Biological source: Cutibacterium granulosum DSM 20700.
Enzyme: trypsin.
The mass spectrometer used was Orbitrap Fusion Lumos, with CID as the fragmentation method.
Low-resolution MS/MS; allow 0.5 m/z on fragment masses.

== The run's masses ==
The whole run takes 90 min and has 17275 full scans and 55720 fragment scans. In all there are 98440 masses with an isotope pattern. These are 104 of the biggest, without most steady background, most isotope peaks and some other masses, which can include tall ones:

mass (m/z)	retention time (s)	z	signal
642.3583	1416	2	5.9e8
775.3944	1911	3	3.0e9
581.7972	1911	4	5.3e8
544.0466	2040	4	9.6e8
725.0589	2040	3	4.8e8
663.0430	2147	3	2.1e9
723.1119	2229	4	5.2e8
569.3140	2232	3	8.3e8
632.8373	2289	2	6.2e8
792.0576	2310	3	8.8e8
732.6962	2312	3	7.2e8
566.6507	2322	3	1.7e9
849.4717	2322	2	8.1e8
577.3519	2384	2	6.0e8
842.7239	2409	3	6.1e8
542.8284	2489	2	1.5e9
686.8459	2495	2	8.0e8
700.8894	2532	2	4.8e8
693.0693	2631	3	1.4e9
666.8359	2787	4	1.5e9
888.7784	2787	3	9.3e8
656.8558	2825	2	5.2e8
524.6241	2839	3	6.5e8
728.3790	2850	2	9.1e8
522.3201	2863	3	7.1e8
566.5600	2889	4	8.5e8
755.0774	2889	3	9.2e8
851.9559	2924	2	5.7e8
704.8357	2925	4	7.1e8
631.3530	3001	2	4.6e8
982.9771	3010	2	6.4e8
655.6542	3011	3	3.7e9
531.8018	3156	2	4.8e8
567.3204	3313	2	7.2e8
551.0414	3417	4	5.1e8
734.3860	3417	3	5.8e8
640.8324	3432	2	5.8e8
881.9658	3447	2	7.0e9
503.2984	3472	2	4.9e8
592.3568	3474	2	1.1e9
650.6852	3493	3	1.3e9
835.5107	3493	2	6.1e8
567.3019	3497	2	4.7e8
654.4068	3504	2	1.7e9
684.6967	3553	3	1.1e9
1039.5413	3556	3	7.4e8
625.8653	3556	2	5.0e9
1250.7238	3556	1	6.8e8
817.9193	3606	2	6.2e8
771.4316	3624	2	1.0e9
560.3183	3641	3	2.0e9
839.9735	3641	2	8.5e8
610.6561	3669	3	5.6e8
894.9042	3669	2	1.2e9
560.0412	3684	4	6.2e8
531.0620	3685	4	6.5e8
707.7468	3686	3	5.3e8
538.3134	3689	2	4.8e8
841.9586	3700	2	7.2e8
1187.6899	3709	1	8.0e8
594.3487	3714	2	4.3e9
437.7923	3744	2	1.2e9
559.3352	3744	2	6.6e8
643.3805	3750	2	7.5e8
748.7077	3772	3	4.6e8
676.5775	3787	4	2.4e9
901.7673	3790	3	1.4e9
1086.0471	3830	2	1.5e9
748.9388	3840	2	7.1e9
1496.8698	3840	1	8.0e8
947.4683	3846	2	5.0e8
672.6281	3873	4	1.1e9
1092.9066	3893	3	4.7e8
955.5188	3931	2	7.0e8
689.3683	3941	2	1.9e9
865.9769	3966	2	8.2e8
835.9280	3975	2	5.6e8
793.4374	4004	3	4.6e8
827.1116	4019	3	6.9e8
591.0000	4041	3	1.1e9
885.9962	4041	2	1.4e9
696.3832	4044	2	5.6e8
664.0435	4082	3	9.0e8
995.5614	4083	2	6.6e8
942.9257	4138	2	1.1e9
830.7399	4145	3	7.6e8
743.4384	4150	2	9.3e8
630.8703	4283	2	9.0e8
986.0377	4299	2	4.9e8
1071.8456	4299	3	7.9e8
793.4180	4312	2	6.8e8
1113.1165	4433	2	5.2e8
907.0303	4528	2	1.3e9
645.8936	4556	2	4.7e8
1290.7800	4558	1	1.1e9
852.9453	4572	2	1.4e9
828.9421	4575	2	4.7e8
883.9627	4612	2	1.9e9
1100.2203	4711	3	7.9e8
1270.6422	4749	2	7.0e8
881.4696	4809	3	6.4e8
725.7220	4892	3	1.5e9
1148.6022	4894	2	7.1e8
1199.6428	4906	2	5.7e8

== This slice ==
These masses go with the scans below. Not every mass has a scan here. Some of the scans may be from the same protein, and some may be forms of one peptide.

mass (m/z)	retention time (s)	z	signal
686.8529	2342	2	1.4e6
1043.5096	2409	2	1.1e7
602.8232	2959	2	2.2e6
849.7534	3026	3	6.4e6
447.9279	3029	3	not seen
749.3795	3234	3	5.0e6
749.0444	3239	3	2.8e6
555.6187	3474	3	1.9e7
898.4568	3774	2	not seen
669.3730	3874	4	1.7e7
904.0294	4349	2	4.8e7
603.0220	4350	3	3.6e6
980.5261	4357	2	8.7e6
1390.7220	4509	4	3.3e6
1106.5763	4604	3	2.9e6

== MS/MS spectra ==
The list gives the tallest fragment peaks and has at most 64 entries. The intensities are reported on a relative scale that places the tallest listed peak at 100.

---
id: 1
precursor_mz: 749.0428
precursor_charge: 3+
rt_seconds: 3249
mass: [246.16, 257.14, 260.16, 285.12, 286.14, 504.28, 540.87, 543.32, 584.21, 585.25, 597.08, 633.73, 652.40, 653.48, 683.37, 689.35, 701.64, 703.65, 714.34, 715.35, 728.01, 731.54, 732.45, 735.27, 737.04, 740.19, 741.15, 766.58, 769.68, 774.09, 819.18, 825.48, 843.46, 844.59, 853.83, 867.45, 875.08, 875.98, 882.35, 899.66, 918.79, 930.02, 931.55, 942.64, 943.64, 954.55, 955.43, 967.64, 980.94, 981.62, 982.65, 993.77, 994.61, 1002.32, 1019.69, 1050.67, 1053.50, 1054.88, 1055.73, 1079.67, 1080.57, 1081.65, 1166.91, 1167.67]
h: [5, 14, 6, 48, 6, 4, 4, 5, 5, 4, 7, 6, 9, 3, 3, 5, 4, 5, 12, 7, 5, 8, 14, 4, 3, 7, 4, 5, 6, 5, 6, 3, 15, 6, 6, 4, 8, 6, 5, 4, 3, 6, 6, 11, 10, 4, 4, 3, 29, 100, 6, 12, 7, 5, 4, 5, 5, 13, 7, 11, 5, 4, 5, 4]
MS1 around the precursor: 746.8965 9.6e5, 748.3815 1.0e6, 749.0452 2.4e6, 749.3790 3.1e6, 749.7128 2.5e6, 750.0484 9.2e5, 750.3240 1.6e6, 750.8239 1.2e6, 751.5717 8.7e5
Likeliest peptide: HFPDGELAGEIHVEPVEELK
How sure: very high, 99%
Protein: HAD family hydrolase (H641_09813, U1GD92)
Fragment assignments: 260.16 -> y2, 714.34 -> y6, 843.46 -> y7, 942.64 -> y8, 1079.67 -> y9, 597.08 -> y10^2+, 875.08 -> y16^2+, 980.94 -> y18^2+, 1054.88 -> y19^2+, 285.12 -> b2, 683.37 -> b6, 867.45 -> b8, 1053.50 -> b10, 766.58 -> b14^2+, 993.77 -> b18^2+, 825.48 -> y7-H2O, 257.14 -> a2, 652.40 -> b12^2+ or y11-H2O^2+, 715.35 -> y6 M+1, 844.59 -> y7 M+1, 1080.57 -> y9 M+1

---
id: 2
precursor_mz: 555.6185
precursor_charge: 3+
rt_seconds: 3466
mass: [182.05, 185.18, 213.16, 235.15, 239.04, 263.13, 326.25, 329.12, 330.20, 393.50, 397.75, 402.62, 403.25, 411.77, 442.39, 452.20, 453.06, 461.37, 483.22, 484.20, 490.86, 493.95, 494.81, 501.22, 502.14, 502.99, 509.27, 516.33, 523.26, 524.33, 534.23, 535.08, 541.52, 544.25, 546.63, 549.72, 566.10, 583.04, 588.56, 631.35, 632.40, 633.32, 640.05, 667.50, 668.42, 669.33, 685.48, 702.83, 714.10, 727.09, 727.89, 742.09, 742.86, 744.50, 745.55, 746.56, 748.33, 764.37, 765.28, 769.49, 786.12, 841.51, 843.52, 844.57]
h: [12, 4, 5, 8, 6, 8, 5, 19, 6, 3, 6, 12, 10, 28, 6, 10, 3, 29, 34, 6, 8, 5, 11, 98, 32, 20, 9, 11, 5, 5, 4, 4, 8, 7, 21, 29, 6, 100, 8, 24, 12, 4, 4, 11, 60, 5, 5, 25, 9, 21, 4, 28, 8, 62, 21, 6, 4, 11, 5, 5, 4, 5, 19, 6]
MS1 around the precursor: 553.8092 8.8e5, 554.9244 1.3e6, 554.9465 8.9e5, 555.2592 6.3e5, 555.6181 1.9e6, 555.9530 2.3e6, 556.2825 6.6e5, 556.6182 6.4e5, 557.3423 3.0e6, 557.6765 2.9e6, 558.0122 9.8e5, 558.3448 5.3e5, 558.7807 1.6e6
Likeliest peptide: HTFDPSHVIDEVLR
How sure: very high, 99%
Protein: HAD family hydrolase (H641_09813, U1GD92)
Fragment assignments: 516.33 -> y4, 631.35 -> y5, 744.50 -> y6, 843.52 -> y7, 490.86 -> y8^2+, 534.23 -> y9^2+, 583.04 -> y10^2+, 714.10 -> y12^2+, 764.37 -> y13^2+, 239.04 -> b2, 501.22 -> b4, 411.77 -> b7^2+, 461.37 -> b8^2+, 483.22 -> b4-H2O, 452.20 -> b8-H2O^2+, 549.72 -> parent-H2O^3+, 484.20 -> b4-H2O M+1, 502.14 -> b4 M+1, 632.40 -> y5 M+1, 745.55 -> y6 M+1, 844.57 -> y7 M+1

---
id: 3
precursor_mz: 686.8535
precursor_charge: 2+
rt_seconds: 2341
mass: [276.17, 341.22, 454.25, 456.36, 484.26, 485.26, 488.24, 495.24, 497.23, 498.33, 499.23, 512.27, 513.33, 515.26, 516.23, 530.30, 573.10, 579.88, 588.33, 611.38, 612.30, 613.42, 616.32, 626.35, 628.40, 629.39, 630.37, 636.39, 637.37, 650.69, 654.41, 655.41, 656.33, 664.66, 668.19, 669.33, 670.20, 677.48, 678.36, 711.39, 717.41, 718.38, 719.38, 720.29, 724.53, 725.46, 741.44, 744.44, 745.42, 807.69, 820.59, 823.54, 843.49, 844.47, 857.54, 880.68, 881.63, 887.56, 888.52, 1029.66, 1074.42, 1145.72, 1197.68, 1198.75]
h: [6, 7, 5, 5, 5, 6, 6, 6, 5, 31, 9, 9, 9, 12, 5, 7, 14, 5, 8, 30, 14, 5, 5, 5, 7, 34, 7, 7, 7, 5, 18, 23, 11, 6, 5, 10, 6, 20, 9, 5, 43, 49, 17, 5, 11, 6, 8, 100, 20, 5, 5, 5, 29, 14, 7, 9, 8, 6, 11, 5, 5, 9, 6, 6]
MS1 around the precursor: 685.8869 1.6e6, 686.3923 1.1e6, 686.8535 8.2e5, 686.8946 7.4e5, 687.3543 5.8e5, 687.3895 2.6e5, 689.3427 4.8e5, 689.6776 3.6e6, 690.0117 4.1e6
Likeliest peptide: GTQGWVPSNAISR
How sure: high, 90%
Protein: ErfK/YbiS/YcfS/YnhG (H641_05540, U1GIM9)
Fragment assignments: 744.44 -> y7, 843.49 -> y8, 1029.66 -> y9, 515.26 -> y9^2+, 530.30 -> b5, 629.39 -> b6, 1197.68 -> y11-NH3, 512.27 -> b5-H2O, 611.38 -> b6-H2O, 745.42 -> y7 M+1, 844.47 -> y8 M+1

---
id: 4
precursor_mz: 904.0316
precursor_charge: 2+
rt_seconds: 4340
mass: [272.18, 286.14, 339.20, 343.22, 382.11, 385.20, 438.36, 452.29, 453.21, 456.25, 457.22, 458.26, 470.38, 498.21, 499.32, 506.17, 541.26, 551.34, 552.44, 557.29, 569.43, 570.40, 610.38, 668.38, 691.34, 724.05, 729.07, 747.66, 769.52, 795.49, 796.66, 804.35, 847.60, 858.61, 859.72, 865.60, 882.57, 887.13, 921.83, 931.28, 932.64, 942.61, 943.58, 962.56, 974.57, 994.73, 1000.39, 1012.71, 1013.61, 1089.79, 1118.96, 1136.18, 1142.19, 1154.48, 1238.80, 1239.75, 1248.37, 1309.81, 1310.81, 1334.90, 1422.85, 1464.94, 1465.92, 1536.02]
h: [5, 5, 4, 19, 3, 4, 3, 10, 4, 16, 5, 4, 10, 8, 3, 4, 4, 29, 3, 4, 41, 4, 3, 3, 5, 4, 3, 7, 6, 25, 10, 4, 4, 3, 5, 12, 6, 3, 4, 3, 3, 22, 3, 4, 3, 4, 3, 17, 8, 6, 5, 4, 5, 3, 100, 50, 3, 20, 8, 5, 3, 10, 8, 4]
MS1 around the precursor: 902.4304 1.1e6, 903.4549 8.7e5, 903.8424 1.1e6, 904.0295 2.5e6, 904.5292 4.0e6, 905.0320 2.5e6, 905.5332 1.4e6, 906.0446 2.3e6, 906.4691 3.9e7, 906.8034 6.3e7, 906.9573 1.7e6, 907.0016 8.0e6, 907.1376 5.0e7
Likeliest peptide: VTLALAPQAFPELIAPR
How sure: very high, 99%
Protein: Mur ligase middle domain protein (H641_08021, U1GBG3)
Fragment assignments: 272.18 -> y2, 343.22 -> y3, 456.25 -> y4, 795.49 -> y7, 942.61 -> y8, 1238.80 -> y11, 1309.81 -> y12, 1422.85 -> y13, 747.66 -> y14^2+, 385.20 -> b4, 865.60 -> b9, 1012.71 -> b10, 1464.94 -> b14, 1536.02 -> b15, 438.36 -> y4-H2O, 847.60 -> b9-H2O, 994.73 -> b10-H2O, 1334.90 -> b13-NH3, 470.38 -> a5, 551.34 -> b6-H2O or y5-H2O, 569.43 -> y5 or b6, 457.22 -> y4 M+1, 796.66 -> y7 M+1, 943.58 -> y8 M+1, 1239.75 -> y11 M+1, 1310.81 -> y12 M+1, 1465.92 -> b14 M+1

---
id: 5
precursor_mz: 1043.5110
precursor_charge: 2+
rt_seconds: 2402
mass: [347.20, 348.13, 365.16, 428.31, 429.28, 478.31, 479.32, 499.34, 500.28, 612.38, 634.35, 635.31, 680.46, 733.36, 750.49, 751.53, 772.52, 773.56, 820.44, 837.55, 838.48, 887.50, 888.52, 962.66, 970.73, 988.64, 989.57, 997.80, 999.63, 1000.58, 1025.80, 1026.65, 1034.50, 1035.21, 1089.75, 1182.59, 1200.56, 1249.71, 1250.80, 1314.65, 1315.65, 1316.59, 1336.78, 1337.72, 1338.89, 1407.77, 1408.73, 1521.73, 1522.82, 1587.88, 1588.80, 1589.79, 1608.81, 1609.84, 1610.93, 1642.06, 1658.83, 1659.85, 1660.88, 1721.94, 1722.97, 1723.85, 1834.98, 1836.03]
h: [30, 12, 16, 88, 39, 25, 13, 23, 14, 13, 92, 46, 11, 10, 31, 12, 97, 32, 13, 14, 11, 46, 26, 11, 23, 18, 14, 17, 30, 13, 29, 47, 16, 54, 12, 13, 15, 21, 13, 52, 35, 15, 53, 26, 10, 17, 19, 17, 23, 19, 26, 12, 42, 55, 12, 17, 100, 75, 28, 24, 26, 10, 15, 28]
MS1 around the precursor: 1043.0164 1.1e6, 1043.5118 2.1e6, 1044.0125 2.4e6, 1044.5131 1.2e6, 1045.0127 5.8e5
Likeliest peptide: unknown

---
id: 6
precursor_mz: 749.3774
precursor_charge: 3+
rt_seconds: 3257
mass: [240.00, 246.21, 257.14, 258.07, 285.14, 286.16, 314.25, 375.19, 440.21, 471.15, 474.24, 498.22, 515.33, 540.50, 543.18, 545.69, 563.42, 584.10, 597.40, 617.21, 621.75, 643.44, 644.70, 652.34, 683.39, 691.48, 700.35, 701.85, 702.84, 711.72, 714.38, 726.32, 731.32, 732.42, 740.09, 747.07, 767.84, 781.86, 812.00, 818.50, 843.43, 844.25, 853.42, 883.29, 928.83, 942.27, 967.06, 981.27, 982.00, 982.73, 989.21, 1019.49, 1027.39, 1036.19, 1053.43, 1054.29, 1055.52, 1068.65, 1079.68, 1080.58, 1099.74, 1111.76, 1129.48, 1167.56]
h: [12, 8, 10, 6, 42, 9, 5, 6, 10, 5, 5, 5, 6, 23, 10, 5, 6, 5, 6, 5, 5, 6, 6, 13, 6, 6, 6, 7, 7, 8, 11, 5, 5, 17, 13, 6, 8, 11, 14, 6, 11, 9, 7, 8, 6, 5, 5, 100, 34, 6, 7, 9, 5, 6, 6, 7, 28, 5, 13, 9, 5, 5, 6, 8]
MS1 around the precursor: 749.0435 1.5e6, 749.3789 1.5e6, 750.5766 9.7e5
Likeliest peptide: HFPDGELAGEIHVEPVEELK with an M+1 precursor
How sure: very high, 99%
Protein: HAD family hydrolase (H641_09813, U1GD92)
Fragment assignments: 617.21 -> y5, 714.38 -> y6, 843.43 -> y7, 1079.68 -> y9, 540.50 -> y9^2+, 781.86 -> y14^2+, 981.27 -> y18^2+, 285.14 -> b2, 683.39 -> b6, 1053.43 -> b10, 701.85 -> b13^2+, 257.14 -> a2, 652.34 -> b12^2+ or y11-H2O^2+, 1080.58 -> y9 M+1

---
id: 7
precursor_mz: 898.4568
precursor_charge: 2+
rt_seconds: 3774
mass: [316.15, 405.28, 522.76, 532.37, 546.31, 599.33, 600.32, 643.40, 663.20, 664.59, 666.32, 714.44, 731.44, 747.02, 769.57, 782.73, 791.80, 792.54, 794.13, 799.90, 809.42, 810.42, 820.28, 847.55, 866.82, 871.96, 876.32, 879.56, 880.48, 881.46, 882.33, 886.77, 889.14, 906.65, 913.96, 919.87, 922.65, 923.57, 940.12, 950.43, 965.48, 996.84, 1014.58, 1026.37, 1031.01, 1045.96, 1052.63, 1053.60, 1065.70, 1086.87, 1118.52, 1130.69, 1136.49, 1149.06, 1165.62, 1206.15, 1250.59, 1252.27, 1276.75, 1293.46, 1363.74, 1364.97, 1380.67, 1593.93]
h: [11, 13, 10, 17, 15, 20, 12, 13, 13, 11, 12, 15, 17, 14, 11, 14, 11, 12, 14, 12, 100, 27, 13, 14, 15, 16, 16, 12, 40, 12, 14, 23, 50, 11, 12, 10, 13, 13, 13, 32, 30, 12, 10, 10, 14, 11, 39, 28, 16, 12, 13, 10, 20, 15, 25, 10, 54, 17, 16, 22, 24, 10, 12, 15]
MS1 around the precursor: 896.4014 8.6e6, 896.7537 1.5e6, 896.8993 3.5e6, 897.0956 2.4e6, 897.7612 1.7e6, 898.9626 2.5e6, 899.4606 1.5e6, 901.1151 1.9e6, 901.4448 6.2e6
Likeliest peptide: GIVYLNADANVYDLAGK
How sure: high, 90%
Protein: ErfK/YbiS/YcfS/YnhG (H641_05540, U1GIM9)
Fragment assignments: 666.32 -> y6, 879.56 -> y8, 950.43 -> y9, 1065.70 -> y10, 1136.49 -> y11, 1250.59 -> y12, 1363.74 -> y13, 546.31 -> b5, 731.44 -> b7, 1130.69 -> b11, 1293.46 -> b12, 1118.52 -> y11-H2O, 643.40 -> b6-NH3, 714.44 -> b7-NH3, 1014.58 -> b10-NH3, 1276.75 -> b12-NH3, 405.28 -> a4, 889.14 -> parent-H2O^2+

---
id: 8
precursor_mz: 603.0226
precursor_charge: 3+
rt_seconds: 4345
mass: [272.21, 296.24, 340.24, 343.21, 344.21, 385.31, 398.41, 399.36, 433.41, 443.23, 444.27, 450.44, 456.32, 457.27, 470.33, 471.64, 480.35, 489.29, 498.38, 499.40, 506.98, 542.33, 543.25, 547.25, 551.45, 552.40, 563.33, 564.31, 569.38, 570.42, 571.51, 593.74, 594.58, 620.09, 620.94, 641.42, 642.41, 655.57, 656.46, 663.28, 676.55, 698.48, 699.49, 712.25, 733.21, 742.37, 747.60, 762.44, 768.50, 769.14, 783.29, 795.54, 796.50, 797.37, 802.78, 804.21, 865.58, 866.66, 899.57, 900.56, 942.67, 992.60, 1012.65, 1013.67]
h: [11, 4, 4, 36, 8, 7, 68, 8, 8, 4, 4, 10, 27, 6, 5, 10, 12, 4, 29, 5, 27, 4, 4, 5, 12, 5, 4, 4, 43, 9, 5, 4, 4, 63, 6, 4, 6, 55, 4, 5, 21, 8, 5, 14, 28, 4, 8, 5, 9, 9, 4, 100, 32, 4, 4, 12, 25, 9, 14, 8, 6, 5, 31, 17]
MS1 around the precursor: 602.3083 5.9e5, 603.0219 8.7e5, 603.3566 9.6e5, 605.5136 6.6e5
Same neutral mass as scan 4, at another charge and at about the same time. The peaks in common include that scan's b9, b10, y2, y3, y4, y7, y8 and y14^2+.
Likeliest peptide: VTLALAPQAFPELIAPR
How sure: very high, 99%
Protein: Mur ligase middle domain protein (H641_08021, U1GBG3)
Fragment assignments: 272.21 -> y2, 343.21 -> y3, 456.32 -> y4, 698.48 -> y6, 795.54 -> y7, 942.67 -> y8, 471.64 -> y8^2+, 655.57 -> y12^2+, 712.25 -> y13^2+, 747.60 -> y14^2+, 804.21 -> y15^2+, 385.31 -> b4, 498.38 -> b5, 865.58 -> b9, 433.41 -> b9^2+, 1012.65 -> b10, 506.98 -> b10^2+, 676.55 -> b13^2+, 733.21 -> b14^2+, 768.50 -> b15^2+, 296.24 -> b3-H2O, 480.35 -> b5-H2O, 470.33 -> a5, 551.45 -> y5-H2O or b6-H2O, 569.38 -> y5 or b6, 620.09 -> y11^2+ or b12^2+, 457.27 -> y4 M+1, 499.40 -> b5 M+1, 699.49 -> y6 M+1, 796.50 -> y7 M+1, 866.66 -> b9 M+1

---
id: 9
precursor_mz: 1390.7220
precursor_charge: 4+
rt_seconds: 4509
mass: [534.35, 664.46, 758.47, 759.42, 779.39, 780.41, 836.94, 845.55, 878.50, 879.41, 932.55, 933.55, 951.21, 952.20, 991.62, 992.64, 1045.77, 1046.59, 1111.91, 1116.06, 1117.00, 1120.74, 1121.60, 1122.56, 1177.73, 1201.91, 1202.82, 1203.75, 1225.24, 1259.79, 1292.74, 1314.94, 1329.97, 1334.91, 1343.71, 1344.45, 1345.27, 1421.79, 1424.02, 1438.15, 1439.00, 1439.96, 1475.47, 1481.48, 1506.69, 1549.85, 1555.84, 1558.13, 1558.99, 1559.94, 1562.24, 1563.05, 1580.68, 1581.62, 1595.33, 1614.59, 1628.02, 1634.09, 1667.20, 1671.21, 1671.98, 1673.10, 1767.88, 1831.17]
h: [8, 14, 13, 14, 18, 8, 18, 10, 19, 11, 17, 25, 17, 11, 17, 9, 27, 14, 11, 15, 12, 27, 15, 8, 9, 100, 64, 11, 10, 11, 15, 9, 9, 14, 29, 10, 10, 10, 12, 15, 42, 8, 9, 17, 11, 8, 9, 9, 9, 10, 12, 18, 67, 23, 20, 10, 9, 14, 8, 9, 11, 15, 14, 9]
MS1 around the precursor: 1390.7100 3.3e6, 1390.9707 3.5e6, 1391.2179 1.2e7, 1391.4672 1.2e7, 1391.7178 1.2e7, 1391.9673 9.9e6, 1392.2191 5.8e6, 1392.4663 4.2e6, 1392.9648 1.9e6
Likeliest peptide: unidentified

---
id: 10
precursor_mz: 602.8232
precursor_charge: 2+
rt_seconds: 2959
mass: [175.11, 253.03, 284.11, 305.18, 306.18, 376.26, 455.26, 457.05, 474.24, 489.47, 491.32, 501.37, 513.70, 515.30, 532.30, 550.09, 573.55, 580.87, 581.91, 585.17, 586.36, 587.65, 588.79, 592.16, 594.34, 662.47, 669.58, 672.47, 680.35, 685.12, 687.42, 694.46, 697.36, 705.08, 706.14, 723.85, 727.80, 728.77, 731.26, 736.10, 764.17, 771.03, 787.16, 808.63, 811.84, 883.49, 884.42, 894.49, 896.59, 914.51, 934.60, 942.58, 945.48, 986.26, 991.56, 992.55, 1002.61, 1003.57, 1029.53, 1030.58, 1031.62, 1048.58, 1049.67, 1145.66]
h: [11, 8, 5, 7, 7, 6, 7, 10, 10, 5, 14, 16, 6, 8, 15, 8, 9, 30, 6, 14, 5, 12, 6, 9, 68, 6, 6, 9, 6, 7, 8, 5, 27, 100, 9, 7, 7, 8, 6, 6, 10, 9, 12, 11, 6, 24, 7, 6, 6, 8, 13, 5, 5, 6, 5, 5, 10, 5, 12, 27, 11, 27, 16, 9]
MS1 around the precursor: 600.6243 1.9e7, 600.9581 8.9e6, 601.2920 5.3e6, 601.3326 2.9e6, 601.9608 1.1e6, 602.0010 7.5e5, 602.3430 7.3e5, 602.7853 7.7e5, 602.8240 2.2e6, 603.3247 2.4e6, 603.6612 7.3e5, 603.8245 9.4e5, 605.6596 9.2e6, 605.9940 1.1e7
Likeliest peptide: RGWTPVWFR
How sure: high, 90%
Protein: ErfK/YbiS/YcfS/YnhG (H641_05540, U1GIM9)
Fragment assignments: 175.11 -> y1, 991.56 -> y7, 1048.58 -> y8, 501.37 -> b4, 697.36 -> b6, 883.49 -> b7, 1030.58 -> b8, 305.18 -> y2-NH3, 491.32 -> y3-NH3, 687.42 -> y5-NH3, 680.35 -> b6-NH3, 884.42 -> b7 M+1, 1031.62 -> b8 M+1, 1049.67 -> y8 M+1

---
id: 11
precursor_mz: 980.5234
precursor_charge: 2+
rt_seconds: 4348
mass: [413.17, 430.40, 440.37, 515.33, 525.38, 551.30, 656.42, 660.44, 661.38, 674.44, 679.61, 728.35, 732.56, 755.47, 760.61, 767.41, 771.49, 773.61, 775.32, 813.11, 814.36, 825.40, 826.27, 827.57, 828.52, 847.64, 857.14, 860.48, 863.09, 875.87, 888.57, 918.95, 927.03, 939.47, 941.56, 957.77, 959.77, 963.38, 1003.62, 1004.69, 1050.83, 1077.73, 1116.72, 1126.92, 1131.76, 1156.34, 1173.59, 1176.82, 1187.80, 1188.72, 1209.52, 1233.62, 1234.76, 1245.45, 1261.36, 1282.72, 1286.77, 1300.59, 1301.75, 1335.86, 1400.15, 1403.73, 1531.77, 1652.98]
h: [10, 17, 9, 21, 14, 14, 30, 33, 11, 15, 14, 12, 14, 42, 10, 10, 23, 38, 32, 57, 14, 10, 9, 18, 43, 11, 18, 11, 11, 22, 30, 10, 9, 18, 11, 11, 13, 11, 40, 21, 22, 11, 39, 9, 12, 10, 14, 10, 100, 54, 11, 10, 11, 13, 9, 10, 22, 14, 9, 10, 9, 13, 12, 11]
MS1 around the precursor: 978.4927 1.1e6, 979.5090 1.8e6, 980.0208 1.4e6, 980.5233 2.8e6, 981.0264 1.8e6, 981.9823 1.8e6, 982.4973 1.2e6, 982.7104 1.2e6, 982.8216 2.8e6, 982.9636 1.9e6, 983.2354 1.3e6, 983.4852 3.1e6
Likeliest peptide: TFSPQLVALDIDGTIVDR
How sure: very high, 99%
Protein: HAD family hydrolase (H641_09813, U1GD92)
Fragment assignments: 660.44 -> y6, 775.32 -> y7, 888.57 -> y8, 1003.62 -> y9, 1116.72 -> y10, 1187.80 -> y11, 1286.77 -> y12, 813.11 -> y15^2+, 674.44 -> b6, 773.61 -> b7, 957.77 -> b9, 656.42 -> b6-H2O, 755.47 -> b7-H2O, 827.57 -> b8-NH3, 1282.72 -> b12-H2O, 1652.98 -> b16-H2O, 661.38 -> y6 M+1, 1004.69 -> y9 M+1, 1188.72 -> y11 M+1

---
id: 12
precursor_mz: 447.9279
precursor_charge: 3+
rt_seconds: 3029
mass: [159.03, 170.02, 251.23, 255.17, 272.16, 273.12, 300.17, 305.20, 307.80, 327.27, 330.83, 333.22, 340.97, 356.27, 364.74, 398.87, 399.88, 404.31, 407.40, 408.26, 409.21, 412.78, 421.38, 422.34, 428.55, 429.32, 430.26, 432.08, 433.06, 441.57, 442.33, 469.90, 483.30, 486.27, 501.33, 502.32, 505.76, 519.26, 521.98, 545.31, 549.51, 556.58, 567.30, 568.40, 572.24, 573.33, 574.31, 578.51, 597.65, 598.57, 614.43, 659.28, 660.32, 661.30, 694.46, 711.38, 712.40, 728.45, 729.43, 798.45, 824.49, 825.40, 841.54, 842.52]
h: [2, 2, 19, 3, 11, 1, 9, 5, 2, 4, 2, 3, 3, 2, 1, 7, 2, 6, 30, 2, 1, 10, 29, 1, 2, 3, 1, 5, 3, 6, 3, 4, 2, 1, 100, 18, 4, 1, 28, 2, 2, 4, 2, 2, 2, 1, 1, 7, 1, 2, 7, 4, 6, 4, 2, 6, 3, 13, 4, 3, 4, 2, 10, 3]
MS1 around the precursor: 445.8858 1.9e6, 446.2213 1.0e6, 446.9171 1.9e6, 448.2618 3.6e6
Likeliest peptide: WLWNKIPVGTK
How sure: very high, 99%
Protein: ErfK/YbiS/YcfS/YnhG (H641_05540, U1GIM9)
Fragment assignments: 305.20 -> y3, 404.31 -> y4, 501.33 -> y5, 251.23 -> y5^2+, 614.43 -> y6, 521.98 -> y9^2+, 578.51 -> y10^2+, 300.17 -> b2, 728.45 -> b5, 841.54 -> b6, 421.38 -> b6^2+, 469.90 -> b7^2+, 483.30 -> y5-H2O, 711.38 -> b5-NH3, 824.49 -> b6-NH3, 272.16 -> a2, 502.32 -> y5 M+1, 712.40 -> b5-NH3 M+1, 729.43 -> b5 M+1, 825.40 -> b6-NH3 M+1, 842.52 -> b6 M+1

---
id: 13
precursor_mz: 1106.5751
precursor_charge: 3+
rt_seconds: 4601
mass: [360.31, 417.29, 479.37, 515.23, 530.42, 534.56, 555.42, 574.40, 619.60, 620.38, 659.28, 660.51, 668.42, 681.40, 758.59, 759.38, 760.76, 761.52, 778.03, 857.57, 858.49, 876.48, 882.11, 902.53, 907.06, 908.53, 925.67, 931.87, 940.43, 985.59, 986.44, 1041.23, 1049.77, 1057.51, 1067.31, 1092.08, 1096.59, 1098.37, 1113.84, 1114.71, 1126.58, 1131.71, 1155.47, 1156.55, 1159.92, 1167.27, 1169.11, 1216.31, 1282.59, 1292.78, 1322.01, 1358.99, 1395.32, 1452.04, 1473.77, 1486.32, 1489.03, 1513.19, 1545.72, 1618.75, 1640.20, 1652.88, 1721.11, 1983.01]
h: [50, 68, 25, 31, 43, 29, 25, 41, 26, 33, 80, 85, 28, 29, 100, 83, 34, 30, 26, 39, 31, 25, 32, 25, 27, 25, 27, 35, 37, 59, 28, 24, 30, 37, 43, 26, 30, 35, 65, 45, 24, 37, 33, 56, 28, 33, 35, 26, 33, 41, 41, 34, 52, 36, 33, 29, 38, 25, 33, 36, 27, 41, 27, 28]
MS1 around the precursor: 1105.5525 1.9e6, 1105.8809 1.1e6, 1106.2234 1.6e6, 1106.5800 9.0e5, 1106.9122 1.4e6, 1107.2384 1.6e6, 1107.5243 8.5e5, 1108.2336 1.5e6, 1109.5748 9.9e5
Likeliest peptide: none found

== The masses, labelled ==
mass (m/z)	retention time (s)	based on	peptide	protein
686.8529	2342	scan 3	GTQGWVPSNAISR	ErfK/YbiS/YcfS/YnhG (U1GIM9)
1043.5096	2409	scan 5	unknown	-
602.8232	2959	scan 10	RGWTPVWFR	ErfK/YbiS/YcfS/YnhG (U1GIM9)
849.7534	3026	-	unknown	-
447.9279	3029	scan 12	WLWNKIPVGTK	ErfK/YbiS/YcfS/YnhG (U1GIM9)
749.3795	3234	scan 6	HFPDGELAGEIHVEPVEELK with an M+1 precursor	HAD family hydrolase (U1GD92)
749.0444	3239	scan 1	HFPDGELAGEIHVEPVEELK	HAD family hydrolase (U1GD92)
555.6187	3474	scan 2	HTFDPSHVIDEVLR	HAD family hydrolase (U1GD92)
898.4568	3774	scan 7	GIVYLNADANVYDLAGK	ErfK/YbiS/YcfS/YnhG (U1GIM9)
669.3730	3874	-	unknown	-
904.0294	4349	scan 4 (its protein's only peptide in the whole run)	VTLALAPQAFPELIAPR	Mur ligase middle domain protein (U1GBG3) (rests on one peptide)
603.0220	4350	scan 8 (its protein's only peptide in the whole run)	VTLALAPQAFPELIAPR	Mur ligase middle domain protein (U1GBG3) (rests on one peptide)
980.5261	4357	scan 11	TFSPQLVALDIDGTIVDR	HAD family hydrolase (U1GD92)
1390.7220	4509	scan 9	unknown	-
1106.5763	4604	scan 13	unknown	-

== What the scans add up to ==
- Scans 1, 2, 6 and 11: 3 peptides of HAD family hydrolase (H641_09813, U1GD92). These scans cover residues 2-19, 86-99 and 120-139 of its 261 residues.
- Scans 3, 7, 10 and 12: 4 peptides of ErfK/YbiS/YcfS/YnhG (H641_05540, U1GIM9). These scans cover residues 64-80, 234-255 and 370-380 of its 384 residues.